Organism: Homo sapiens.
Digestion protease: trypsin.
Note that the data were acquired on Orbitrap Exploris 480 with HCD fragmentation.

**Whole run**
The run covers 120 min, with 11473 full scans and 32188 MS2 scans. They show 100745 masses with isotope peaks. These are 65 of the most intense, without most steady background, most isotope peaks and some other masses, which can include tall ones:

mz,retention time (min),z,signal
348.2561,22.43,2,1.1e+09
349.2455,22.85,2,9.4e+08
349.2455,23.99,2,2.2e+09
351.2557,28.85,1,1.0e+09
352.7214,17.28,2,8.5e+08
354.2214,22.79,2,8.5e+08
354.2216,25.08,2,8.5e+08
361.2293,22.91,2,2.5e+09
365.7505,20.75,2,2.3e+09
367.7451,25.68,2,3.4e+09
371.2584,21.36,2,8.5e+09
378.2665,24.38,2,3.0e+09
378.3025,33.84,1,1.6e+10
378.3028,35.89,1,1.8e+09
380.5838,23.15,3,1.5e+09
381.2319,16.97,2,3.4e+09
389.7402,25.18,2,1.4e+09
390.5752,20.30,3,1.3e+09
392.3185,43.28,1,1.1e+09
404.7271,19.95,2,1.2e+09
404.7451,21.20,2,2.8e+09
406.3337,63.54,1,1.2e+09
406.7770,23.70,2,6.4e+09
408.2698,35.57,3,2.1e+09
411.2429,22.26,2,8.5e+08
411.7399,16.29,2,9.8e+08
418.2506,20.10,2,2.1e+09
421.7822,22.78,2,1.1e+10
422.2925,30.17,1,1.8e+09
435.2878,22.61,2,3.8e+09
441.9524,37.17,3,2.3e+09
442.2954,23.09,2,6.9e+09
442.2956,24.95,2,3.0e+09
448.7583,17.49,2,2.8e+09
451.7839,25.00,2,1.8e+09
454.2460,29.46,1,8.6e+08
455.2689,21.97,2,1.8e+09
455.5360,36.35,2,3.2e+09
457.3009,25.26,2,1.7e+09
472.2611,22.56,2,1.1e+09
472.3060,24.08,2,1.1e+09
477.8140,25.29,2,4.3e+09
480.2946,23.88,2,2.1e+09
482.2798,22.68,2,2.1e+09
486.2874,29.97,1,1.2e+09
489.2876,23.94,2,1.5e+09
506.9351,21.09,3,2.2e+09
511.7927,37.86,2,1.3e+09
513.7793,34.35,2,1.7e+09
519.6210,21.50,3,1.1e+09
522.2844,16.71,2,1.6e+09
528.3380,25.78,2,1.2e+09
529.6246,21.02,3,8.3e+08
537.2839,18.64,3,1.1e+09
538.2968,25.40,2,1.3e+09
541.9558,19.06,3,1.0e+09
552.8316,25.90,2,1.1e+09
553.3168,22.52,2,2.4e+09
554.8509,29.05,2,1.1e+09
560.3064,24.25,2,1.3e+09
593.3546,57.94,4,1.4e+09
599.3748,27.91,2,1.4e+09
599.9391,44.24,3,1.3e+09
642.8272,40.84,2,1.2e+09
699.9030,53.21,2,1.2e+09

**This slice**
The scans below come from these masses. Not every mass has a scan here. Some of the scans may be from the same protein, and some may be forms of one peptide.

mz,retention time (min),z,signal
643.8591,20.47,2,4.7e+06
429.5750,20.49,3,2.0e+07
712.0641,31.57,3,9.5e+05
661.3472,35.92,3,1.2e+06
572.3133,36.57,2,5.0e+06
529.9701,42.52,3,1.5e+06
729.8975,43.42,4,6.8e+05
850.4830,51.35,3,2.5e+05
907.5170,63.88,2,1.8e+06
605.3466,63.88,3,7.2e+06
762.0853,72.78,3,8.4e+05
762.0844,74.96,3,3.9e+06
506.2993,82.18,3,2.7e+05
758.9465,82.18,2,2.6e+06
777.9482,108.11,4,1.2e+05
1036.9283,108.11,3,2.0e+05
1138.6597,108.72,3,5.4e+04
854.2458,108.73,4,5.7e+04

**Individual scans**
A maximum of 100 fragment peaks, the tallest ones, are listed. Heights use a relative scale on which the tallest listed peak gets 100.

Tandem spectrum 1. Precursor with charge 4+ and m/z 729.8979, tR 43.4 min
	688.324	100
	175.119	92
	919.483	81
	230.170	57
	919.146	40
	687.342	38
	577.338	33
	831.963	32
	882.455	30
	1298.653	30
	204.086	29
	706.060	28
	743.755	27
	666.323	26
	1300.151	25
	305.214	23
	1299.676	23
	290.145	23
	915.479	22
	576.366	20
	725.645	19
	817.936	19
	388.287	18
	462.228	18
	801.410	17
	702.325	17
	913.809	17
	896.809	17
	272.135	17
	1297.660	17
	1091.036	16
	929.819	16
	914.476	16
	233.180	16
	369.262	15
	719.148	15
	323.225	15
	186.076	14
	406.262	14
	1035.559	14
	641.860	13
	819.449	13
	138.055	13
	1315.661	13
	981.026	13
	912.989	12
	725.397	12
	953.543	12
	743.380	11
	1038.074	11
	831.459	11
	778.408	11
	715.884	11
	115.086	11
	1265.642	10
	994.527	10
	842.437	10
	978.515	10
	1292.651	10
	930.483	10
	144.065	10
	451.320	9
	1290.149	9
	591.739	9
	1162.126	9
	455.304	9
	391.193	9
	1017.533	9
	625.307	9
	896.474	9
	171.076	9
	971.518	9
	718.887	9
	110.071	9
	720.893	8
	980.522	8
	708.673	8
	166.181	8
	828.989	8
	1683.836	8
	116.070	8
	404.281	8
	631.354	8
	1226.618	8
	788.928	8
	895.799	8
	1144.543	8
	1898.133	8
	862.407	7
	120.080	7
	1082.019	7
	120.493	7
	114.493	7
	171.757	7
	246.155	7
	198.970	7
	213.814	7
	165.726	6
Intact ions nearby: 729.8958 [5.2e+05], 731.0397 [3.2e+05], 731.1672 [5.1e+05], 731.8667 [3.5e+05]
Assignment: [TMTpro]-K[TMTpro]ATEDEGSEQK[TMTpro]IPEATN[Deamidated]R [98%]
Fragment matches:
175.119 y1
272.135 y2-H2O
290.145 y2
305.214 tag ion
369.262 b1²⁺
391.193 y3
455.304 b3²⁺
462.228 y4
577.338 b5²⁺
641.860 b6²⁺
688.324 y6
706.060 b11³⁺
725.397 p-H2O⁴⁺
725.645 p-NH3⁴⁺
743.755 b12³⁺
778.408 b9²⁺
801.410 y7
817.936 y12²⁺
842.437 b10²⁺
882.455 y13²⁺
1082.019 y17-NH3²⁺

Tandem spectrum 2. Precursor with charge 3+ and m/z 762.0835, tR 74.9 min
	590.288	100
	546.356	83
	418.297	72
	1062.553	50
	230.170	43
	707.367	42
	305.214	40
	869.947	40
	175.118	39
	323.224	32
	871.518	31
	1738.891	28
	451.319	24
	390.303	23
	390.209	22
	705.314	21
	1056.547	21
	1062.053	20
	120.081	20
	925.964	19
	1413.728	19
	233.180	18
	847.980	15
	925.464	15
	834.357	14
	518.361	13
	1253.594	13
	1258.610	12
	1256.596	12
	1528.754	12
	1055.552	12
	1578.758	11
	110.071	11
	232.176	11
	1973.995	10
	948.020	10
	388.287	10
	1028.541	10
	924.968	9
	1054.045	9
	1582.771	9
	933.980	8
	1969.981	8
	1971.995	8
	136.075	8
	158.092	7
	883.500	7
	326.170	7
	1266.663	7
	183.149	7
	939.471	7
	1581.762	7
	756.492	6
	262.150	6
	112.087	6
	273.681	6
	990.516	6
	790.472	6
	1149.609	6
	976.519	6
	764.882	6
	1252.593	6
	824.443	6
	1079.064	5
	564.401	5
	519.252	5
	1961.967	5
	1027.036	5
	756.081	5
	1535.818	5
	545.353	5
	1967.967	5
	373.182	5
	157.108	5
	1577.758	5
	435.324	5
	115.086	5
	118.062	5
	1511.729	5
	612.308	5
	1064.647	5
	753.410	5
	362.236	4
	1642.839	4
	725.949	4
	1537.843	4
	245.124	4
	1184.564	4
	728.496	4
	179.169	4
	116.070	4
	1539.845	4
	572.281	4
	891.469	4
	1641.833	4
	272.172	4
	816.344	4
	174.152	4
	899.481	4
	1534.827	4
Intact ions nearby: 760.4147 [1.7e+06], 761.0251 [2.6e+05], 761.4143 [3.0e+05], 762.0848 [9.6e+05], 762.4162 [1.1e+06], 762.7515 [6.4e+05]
Assignment: [TMTpro]-LQPLDFK[TMTpro]EN[Deamidated]AEQSR [99%]
Fragment matches:
112.087 imm. R-NH3
120.081 imm. F
157.108 y1-H2O
158.092 y1-NH3
175.118 y1
245.124 y2-NH3
262.150 y2
305.214 tag ion
326.170 internal PLD
373.182 y3-NH3
390.209 y3
390.303 a1
418.297 b1
518.361 a2
519.252 y4
546.356 b2
572.281 y5-H2O
590.288 y5
705.314 y6
707.367 y9²⁺
725.949 b7²⁺
728.496 a4
756.081 p-H2O³⁺
756.492 b4
764.882 y10²⁺
790.472 b8²⁺
816.344 y7-H2O
824.443 internal DFK[TMTpro]E
834.357 y7
847.980 b9²⁺
869.947 y12²⁺
871.518 b5
883.500 b10²⁺
924.968 y13-H2O²⁺
925.464 y13-NH3²⁺
925.964 y13-NH3²⁺ M+1
933.980 y13²⁺
948.020 b11²⁺
1266.663 y8
1413.728 y9
1511.729 y10-NH3
1528.754 y10
1641.833 y11
1642.839 y11 M+1
1738.891 y12

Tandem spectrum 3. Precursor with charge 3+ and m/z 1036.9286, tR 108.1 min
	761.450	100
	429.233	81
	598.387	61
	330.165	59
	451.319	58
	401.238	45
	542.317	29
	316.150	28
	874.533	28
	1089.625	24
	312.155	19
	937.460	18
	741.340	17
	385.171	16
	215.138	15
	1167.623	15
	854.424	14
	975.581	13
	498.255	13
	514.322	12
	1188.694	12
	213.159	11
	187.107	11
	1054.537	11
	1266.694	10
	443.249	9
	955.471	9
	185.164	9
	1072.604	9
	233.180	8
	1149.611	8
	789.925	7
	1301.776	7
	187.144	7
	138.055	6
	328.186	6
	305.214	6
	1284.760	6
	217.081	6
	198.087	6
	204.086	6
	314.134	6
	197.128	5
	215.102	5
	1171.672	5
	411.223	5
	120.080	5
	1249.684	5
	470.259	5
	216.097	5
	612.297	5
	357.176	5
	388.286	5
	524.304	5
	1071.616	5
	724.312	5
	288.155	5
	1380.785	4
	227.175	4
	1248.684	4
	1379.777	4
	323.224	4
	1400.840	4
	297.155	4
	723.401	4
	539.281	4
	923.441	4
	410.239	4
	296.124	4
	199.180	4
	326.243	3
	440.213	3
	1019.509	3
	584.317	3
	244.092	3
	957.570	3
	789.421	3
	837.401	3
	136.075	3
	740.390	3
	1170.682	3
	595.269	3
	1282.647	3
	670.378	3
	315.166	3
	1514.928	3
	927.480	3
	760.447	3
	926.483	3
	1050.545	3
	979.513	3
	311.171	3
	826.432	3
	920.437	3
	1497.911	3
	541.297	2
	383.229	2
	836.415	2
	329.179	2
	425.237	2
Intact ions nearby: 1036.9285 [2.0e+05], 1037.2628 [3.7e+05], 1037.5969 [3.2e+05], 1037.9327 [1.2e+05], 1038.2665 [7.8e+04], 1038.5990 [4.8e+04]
Assignment: ITDVIPSEAINELTVLVLVNTIYFK[TMTpro] [99%]
Fragment matches:
120.080 imm. F
136.075 imm. Y
185.164 internal VI-CO
187.107 internal DV-CO
187.144 a2
197.128 b2-H2O
198.087 internal NT-H2O
213.159 internal VI
215.102 internal DV
215.138 b2
216.097 internal NT
217.081 internal TD
244.092 internal NE
296.124 internal PSE-H2O
297.155 internal VNT-H2O
305.214 tag ion
311.171 internal NTI-H2O
312.155 b3-H2O
314.134 internal PSE
315.166 internal VNT
316.150 internal TDV
326.243 internal LVL
328.186 internal DVI
329.179 internal NTI
330.165 b3
357.176 internal INE
385.171 internal PSEA
401.238 a4
411.223 b4-H2O
425.237 internal DVIP
429.233 b4
443.249 internal ELTV
451.319 y1
470.259 internal INEL
498.255 internal PSEAI
514.322 a5
524.304 b5-H2O
542.317 b5
598.387 y2
612.297 internal PSEAIN
761.450 y3
874.533 y4
926.483 b9
927.480 b9 M+1
957.570 y5-H2O
975.581 y5
1071.616 y6-H2O
1072.604 y6-NH3
1089.625 y6
1170.682 y7-H2O
1171.672 y7-NH3
1188.694 y7
1282.647 b12
1284.760 y8-NH3
1301.776 y8
1400.840 y9

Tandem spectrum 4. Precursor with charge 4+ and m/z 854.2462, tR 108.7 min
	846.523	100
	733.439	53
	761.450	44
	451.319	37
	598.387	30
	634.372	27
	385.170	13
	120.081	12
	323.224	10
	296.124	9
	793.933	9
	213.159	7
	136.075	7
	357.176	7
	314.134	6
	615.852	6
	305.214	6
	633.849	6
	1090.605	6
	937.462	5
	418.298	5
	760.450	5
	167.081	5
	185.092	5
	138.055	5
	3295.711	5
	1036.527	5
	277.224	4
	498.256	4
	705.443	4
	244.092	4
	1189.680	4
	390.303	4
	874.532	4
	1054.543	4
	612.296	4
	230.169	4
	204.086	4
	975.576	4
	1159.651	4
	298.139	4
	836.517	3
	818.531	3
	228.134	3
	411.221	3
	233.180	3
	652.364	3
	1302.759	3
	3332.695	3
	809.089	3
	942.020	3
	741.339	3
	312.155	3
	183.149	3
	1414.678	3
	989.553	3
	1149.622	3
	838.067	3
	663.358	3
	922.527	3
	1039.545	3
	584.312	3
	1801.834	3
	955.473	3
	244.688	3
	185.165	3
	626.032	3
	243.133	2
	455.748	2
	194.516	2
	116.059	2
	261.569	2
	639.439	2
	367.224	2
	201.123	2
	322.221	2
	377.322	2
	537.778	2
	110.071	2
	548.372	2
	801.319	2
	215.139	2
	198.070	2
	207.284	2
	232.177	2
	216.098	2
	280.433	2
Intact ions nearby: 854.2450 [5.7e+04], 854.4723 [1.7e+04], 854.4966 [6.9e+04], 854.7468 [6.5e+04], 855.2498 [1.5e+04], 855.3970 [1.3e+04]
Compared with scan 3, the neutral mass is about 305.19 Da heavier. Recurring here: that scan's y1, y2, y3, y4 and y5.
Assignment: [TMTpro]-ITDVIPSEAINELTVLVLVN[Deamidated]TIYFK[TMTpro] [99%]
Fragment matches:
120.081 imm. F
136.075 imm. Y
167.081 internal PS-H2O
185.092 internal PS
185.165 internal VI-CO
201.123 internal TV
213.159 internal VI
215.139 internal LT
216.098 internal NE-CO
228.134 internal IN
243.133 internal EL
244.092 internal NE
296.124 internal PSE-H2O
305.214 tag ion
314.134 internal PSE
357.176 internal INE
385.170 internal PSEA
390.303 a1
418.298 b1
451.319 y1
498.256 internal PSEAI
598.387 y2
612.296 internal PSEAIN
634.372 b3
705.443 a4
733.439 b4
761.450 y3
818.531 a5
846.523 b5
874.532 y4
975.576 y5
1090.605 y6
1159.651 b8
1189.680 y7
1302.759 y8

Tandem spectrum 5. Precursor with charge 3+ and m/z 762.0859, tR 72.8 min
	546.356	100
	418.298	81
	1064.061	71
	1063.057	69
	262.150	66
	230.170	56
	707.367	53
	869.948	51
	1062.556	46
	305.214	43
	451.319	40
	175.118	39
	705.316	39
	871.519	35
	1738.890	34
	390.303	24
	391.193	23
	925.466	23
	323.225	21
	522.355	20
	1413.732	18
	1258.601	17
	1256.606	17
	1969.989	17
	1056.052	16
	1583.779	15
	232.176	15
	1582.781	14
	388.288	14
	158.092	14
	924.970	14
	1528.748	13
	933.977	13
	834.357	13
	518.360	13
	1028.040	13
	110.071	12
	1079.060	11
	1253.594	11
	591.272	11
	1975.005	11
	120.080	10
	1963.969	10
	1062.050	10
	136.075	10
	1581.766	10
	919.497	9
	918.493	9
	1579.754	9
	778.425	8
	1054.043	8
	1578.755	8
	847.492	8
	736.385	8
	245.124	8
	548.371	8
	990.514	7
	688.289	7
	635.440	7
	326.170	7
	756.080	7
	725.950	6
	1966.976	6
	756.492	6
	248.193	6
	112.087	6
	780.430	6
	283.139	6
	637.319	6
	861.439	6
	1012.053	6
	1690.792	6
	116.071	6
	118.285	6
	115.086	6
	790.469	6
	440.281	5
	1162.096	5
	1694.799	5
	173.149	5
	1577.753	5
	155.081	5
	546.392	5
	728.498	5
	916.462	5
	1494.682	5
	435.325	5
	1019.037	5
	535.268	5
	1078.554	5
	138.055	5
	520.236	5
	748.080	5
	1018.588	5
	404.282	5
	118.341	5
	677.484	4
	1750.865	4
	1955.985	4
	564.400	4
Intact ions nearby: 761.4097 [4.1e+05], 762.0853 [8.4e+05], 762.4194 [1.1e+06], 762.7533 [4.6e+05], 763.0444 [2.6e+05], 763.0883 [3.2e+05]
The same precursor as scan 2, but 2 min earlier. A modification may sit on another residue here, which would move the fragments between the two sites. Recurring here: scan 2's y6, y7, y9, y9²⁺, y10, y12, y12²⁺ and y13²⁺.
Assignment: [TMTpro]-LQPLDFK[TMTpro]ENAEQ[Deamidated]SR [99%]
Fragment matches:
112.087 imm. R-NH3
120.080 imm. F
158.092 y1-NH3
175.118 y1
245.124 y2-NH3
262.150 y2
305.214 tag ion
326.170 internal PLD
390.303 a1
391.193 y3
418.298 b1
518.360 a2
520.236 y4
546.356 b2
591.272 y5
688.289 y6-NH3
705.316 y6
707.367 y9²⁺
725.950 b7²⁺
728.498 a4
756.080 p-H2O³⁺
756.492 b4
790.469 b8²⁺
834.357 y7
847.492 b9²⁺
861.439 y12-NH3²⁺
869.948 y12²⁺
871.519 b5
924.970 y13-H2O²⁺
925.466 y13-NH3²⁺
933.977 y13²⁺
1012.053 b12²⁺
1018.588 b6
1413.732 y9
1528.748 y10
1738.890 y12

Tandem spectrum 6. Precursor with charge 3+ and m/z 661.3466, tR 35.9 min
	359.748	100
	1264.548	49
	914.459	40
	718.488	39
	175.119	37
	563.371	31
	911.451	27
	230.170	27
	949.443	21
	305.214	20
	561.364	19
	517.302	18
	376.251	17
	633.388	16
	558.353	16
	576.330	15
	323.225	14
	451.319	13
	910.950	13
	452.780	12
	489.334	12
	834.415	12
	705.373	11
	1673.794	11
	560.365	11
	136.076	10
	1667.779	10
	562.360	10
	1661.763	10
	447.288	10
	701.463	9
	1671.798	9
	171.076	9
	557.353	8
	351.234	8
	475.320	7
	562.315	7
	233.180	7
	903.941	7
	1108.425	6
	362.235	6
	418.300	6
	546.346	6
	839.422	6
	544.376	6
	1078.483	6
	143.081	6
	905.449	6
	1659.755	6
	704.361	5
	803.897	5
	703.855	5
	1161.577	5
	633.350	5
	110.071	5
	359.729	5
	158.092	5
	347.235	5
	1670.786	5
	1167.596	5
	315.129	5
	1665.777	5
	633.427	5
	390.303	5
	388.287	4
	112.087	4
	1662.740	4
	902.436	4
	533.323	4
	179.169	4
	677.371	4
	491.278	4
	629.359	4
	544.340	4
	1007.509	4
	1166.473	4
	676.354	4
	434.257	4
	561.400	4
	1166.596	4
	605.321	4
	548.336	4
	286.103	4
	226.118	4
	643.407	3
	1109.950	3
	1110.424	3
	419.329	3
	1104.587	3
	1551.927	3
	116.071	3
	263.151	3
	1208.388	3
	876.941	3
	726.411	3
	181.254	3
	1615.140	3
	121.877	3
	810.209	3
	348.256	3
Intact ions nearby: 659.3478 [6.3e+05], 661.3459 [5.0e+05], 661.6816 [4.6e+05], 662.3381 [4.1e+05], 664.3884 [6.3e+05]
Assignment: unassigned

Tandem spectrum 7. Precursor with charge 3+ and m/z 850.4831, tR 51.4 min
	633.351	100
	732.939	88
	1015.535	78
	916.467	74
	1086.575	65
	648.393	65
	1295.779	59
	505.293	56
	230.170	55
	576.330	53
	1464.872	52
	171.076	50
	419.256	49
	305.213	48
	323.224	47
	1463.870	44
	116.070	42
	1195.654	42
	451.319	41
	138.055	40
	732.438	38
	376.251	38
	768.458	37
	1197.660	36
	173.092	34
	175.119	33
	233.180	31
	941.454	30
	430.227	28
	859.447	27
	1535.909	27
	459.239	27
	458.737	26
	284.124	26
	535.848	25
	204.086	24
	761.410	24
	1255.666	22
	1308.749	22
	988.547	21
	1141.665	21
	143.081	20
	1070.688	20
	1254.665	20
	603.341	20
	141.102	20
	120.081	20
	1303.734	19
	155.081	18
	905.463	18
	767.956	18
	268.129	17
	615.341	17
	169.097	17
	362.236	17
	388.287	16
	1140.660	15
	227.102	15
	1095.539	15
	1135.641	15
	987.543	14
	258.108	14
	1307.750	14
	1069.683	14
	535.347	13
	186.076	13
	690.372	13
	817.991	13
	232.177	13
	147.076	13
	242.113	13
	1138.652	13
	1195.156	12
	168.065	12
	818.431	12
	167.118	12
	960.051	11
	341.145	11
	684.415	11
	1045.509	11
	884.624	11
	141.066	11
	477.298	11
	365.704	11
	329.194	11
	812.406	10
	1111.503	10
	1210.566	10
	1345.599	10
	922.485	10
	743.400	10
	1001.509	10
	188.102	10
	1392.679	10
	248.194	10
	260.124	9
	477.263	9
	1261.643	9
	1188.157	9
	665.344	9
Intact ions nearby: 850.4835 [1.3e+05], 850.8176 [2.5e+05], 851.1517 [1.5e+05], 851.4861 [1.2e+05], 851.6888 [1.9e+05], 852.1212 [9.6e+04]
Assignment: [TMTpro]-AEAGPEGVAPAPEGEK[TMTpro]K[TMTpro] [99%]
Fragment matches:
258.108 internal EAG
284.124 internal GPE
305.213 tag ion
341.145 internal GPEG
376.251 b1
451.319 y1
477.298 a2
505.293 b2
535.347 y4²⁺
576.330 b3
615.341 b4-H2O
633.351 b4
648.393 y6²⁺
732.438 y8²⁺
767.956 y9²⁺
859.447 b6
916.467 b7
987.543 a8
1015.535 b8
1069.683 y4
1086.575 b9
1254.665 b11
1255.666 b11 M+1
1295.779 y6
1463.870 y8
1464.872 y8 M+1

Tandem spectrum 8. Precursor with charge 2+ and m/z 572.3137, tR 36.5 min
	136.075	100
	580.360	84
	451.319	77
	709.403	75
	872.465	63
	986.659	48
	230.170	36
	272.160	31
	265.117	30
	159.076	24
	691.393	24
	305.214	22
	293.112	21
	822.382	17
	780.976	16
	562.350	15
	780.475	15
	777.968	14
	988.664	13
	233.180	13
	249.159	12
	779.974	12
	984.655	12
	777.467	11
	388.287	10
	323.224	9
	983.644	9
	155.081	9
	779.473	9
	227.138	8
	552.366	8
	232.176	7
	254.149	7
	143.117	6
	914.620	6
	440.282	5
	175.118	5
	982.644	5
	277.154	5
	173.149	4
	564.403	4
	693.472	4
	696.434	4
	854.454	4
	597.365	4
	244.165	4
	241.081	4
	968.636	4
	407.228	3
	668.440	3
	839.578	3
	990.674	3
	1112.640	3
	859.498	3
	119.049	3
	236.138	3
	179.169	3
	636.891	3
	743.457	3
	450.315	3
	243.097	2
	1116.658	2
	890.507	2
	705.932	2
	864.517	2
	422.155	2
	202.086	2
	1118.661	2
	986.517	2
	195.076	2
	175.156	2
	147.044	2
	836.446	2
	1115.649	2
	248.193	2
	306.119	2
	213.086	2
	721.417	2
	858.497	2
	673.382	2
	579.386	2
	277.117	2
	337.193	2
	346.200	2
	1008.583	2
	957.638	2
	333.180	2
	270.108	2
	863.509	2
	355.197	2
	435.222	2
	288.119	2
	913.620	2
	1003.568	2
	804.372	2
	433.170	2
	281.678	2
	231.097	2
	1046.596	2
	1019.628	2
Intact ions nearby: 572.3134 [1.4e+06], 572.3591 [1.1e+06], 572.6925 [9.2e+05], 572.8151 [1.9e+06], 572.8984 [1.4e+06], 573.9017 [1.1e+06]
Assignment: TGIYEEK[TMTpro] [95%]
Fragment matches:
136.075 imm. Y
159.076 b2
244.165 a3
249.159 internal IY-CO
254.149 b3-H2O
265.117 internal YE-CO
272.160 b3
277.154 internal IY
293.112 internal YE
305.214 tag ion
407.228 a4
422.155 internal YEE
435.222 b4
451.319 y1
562.350 y2-H2O
580.360 y2
691.393 y3-H2O
709.403 y3
854.454 y4-H2O
872.465 y4

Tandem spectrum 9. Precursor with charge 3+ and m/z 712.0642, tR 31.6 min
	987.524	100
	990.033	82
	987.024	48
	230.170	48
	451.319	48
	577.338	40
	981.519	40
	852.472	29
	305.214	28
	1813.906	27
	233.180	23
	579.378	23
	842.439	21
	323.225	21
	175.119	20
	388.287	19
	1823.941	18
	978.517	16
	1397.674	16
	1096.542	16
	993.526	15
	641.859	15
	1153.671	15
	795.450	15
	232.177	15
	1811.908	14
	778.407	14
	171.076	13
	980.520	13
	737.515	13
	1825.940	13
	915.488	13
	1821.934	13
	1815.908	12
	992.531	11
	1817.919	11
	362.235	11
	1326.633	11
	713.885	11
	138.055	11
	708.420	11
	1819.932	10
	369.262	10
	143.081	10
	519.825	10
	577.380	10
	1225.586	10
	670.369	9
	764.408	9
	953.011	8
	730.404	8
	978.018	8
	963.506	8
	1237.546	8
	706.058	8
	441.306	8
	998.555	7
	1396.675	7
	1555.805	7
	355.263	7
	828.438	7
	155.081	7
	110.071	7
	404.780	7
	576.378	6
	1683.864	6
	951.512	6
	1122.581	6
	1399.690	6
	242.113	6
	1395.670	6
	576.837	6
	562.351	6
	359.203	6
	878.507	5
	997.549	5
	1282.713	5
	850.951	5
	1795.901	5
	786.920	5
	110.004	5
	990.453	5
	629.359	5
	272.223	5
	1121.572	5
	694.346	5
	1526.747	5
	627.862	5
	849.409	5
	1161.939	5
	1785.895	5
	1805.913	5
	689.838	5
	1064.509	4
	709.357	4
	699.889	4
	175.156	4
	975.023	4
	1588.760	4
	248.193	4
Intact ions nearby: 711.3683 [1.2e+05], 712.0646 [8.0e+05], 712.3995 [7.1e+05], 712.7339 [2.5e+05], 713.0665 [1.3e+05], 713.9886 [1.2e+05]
Relative to scan 1, the neutral mass is about 782.39 Da lighter. Shared peaks include scan 1's b1²⁺, b5²⁺, b6²⁺, b9²⁺ and b10²⁺.
Assignment: [TMTpro]-K[TMTpro]ATEDEGSEQK[TMTpro] [99%]
Fragment matches:
305.214 tag ion
369.262 b1²⁺
404.780 b2²⁺
451.319 y1
519.825 b4²⁺
562.351 y2-NH3
577.338 b5²⁺
579.378 y2
641.859 b6²⁺
670.369 b7²⁺
706.058 p-H2O³⁺
708.420 y3
713.885 b8²⁺
737.515 b1
778.407 b9²⁺
795.450 y4
842.439 b10²⁺
852.472 y5
963.506 y6-H2O
981.519 y6
1096.542 y7
1153.671 b5
1225.586 y8
1282.713 b6
1326.633 y9
1397.674 y10
1555.805 b9
1683.864 b10

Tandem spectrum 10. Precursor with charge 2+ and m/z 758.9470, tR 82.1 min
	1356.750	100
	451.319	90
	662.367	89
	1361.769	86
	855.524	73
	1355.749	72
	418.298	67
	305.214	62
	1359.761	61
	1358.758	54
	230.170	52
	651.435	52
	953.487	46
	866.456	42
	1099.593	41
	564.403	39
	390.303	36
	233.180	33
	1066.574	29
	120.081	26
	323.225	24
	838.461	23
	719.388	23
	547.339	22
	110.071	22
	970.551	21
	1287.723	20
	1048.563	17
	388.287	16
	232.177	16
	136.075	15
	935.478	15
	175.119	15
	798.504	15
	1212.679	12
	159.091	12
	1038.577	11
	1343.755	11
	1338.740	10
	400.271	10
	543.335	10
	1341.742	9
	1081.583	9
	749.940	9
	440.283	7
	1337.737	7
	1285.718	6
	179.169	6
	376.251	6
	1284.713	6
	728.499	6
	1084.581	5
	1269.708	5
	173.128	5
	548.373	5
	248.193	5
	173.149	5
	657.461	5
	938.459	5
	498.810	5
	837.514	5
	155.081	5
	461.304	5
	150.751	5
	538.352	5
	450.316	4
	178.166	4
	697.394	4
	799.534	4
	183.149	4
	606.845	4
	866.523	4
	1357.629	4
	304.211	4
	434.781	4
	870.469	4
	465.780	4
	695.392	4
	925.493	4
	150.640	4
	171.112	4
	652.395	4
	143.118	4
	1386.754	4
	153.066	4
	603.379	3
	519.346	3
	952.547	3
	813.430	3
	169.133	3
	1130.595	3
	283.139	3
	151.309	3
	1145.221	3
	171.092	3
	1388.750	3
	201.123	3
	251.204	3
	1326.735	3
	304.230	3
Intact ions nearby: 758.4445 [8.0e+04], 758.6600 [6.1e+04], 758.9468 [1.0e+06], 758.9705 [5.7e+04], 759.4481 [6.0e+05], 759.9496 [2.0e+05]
Assignment: [TMTpro]-IEDGFSLK[TMTpro] [99%]
Fragment matches:
120.081 imm. F
173.128 internal SL-CO
201.123 internal SL
305.214 tag ion
390.303 a1
418.298 b1
451.319 y1
519.346 a2
547.339 b2
564.403 y2
651.435 y3
662.367 b3
719.388 b4
749.940 p-H2O²⁺
798.504 y4
837.514 y5-H2O
838.461 a5
855.524 y5
866.456 b5
925.493 a6
935.478 b6-H2O
952.547 y6-H2O
953.487 b6
970.551 y6
1038.577 a7
1048.563 b7-H2O
1066.574 b7
1081.583 y7-H2O
1099.593 y7

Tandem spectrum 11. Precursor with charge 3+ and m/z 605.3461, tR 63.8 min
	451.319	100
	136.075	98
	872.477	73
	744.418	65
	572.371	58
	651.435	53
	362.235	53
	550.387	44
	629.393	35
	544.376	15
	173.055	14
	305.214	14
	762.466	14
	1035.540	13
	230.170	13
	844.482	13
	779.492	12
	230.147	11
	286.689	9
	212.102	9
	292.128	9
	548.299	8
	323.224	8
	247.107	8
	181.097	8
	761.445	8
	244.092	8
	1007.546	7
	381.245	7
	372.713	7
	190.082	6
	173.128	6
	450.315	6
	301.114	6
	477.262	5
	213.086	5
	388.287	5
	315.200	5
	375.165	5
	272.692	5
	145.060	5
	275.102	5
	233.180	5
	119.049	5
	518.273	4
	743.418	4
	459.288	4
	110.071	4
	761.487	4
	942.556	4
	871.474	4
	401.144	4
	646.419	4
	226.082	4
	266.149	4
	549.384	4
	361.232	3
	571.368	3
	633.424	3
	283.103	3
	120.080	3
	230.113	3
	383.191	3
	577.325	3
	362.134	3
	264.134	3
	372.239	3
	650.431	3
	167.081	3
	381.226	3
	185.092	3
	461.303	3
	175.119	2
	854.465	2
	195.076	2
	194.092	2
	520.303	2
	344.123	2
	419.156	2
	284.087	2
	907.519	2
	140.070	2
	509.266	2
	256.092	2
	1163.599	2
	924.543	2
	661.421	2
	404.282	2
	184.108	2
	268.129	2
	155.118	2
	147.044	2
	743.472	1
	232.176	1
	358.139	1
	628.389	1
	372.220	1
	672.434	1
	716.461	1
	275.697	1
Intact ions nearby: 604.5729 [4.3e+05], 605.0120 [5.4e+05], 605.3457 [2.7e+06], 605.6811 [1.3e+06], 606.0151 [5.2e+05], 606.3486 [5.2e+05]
Assignment: [TMTpro]-GPLGDQYQTVK[TMTpro] [99%]
Fragment matches:
136.075 imm. Y
145.060 internal GD-CO
173.055 internal GD
212.102 internal QT-H2O
230.113 internal QT
244.092 internal DQ
264.134 internal QY-CO
275.697 y2²⁺
292.128 internal QY
301.114 internal GDQ
305.214 tag ion
362.235 b1
381.245 y4-H2O²⁺
383.191 internal PLGD
451.319 y1
459.288 b2
544.376 a3
550.387 y2
572.371 b3
629.393 b4
633.424 y3-H2O
651.435 y3
744.418 b5
761.487 y4-H2O
762.466 y4-NH3
779.492 y4
844.482 a6
854.465 b6-H2O
872.477 b6
907.519 p²⁺
924.543 y5-H2O
942.556 y5
1007.546 a7
1035.540 b7
1163.599 b8

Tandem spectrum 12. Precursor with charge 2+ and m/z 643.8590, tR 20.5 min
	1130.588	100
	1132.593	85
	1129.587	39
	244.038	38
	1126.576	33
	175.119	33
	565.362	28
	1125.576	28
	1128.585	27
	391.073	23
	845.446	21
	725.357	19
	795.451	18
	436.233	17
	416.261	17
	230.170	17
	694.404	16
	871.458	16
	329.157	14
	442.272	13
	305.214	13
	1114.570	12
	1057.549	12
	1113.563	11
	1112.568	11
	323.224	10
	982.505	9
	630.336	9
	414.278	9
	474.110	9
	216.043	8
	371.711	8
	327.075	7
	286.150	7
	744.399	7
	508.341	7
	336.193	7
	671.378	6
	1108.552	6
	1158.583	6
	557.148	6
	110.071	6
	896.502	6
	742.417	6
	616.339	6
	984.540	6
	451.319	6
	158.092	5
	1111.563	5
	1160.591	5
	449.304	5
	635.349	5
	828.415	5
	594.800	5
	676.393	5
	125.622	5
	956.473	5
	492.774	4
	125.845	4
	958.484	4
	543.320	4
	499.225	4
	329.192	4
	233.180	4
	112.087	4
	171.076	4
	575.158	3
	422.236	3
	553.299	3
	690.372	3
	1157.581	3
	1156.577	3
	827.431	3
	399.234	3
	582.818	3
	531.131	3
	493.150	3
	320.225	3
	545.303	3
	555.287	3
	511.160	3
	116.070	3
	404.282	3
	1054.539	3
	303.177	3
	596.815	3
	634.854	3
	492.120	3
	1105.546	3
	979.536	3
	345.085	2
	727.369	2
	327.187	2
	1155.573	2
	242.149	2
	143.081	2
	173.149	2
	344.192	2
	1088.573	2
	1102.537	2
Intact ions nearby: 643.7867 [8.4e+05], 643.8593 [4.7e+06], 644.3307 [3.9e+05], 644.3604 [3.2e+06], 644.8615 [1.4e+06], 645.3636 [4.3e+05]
Assignment: [TMTpro]-HTQAELQR [99%]
Fragment matches:
110.071 imm. H
112.087 imm. R-NH3
158.092 y1-NH3
175.119 y1
286.150 y2-NH3
303.177 y2
305.214 tag ion
371.711 b4²⁺
399.234 y3-NH3
414.278 a1
416.261 y3
436.233 b5²⁺
442.272 b1
492.774 b6²⁺
543.320 b2
545.303 y4
616.339 y5
634.854 p-H2O²⁺
635.349 p-NH3²⁺
671.378 b3
727.369 y6-NH3
742.417 b4
744.399 y6
827.431 y7-H2O
828.415 y7-NH3
845.446 y7
871.458 b5
984.540 b6

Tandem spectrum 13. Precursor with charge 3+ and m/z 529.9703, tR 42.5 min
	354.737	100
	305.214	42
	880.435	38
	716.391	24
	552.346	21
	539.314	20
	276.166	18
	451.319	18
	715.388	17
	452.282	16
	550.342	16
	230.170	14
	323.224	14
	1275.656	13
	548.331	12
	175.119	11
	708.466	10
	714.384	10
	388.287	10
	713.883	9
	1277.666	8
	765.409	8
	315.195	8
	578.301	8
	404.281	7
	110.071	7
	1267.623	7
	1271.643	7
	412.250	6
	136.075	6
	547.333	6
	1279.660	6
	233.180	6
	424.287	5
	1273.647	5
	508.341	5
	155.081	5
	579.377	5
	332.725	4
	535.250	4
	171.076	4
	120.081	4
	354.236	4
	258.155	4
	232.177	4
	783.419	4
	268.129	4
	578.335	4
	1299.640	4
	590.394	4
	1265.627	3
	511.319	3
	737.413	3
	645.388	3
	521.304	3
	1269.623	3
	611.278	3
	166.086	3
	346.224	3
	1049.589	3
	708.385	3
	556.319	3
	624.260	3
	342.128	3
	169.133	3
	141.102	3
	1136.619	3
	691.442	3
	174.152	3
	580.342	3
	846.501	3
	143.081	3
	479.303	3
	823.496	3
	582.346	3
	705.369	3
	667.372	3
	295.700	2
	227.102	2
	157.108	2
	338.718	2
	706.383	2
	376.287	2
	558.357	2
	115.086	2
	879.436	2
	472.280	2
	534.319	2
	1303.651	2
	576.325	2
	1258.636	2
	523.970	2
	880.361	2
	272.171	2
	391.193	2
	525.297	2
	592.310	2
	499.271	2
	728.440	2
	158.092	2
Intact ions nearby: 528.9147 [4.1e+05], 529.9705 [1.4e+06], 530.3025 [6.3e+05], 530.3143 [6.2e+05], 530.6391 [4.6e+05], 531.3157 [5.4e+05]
Assignment: [TMTpro]-FSPEN[Deamidated]TRK[TMTpro] [95%]
Fragment matches:
120.081 imm. F
295.700 y2-NH3²⁺
305.214 tag ion
342.128 internal PEN[Deamidated]
346.224 y3-NH3²⁺
354.737 y3²⁺
412.250 y4²⁺
424.287 a1
451.319 y1
452.282 b1
511.319 a2
521.304 b2-H2O
523.970 p-H2O³⁺
525.297 y6²⁺
539.314 b2
590.394 y2-NH3
691.442 y3-NH3
708.466 y3
737.413 a4
765.409 b4
823.496 y4
880.435 b5
1049.589 y6
1136.619 y7

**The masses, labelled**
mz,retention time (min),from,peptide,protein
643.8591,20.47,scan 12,[TMTpro]-HTQAELQR,LAMB2
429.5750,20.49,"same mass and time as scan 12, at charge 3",[TMTpro]-HTQAELQR,LAMB2
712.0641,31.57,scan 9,[TMTpro]-K[TMTpro]ATEDEGSEQK[TMTpro],SERPINC1
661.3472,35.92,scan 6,unlabelled,-
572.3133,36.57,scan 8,TGIYEEK[TMTpro],CANX
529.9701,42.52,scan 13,[TMTpro]-FSPEN[Deamidated]TRK[TMTpro],SERPINC1
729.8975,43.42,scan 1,[TMTpro]-K[TMTpro]ATEDEGSEQK[TMTpro]IPEATN[Deamidated]R,SERPINC1
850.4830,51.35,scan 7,[TMTpro]-AEAGPEGVAPAPEGEK[TMTpro]K[TMTpro],HYOU1
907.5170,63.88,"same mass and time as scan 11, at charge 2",[TMTpro]-GPLGDQYQTVK[TMTpro],LAMB2
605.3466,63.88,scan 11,[TMTpro]-GPLGDQYQTVK[TMTpro],LAMB2
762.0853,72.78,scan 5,[TMTpro]-LQPLDFK[TMTpro]ENAEQ[Deamidated]SR,SERPINC1
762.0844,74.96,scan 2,[TMTpro]-LQPLDFK[TMTpro]EN[Deamidated]AEQSR,SERPINC1
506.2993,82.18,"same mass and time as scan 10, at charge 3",[TMTpro]-IEDGFSLK[TMTpro],SERPINC1
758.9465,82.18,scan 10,[TMTpro]-IEDGFSLK[TMTpro],SERPINC1
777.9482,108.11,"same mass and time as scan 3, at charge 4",ITDVIPSEAINELTVLVLVNTIYFK[TMTpro],SERPINC1
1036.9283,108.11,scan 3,ITDVIPSEAINELTVLVLVNTIYFK[TMTpro],SERPINC1
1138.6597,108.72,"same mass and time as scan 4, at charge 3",[TMTpro]-ITDVIPSEAINELTVLVLVN[Deamidated]TIYFK[TMTpro],SERPINC1
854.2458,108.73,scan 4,[TMTpro]-ITDVIPSEAINELTVLVLVN[Deamidated]TIYFK[TMTpro],SERPINC1

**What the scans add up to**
- Scans 1, 2, 3, 4, 5, 9, 10 and 13: 6 peptides of Antithrombin-III (SERPINC1, P01008). These scans cover residues 61-78, 202-215, 230-254, 261-268 and 357-364 of its 464 residues.
- Scans 11 and 12: 2 peptides of Laminin subunit beta-2 (LAMB2, P55268). These scans cover residues 1458-1465 and 1704-1714 of its 1798 residues.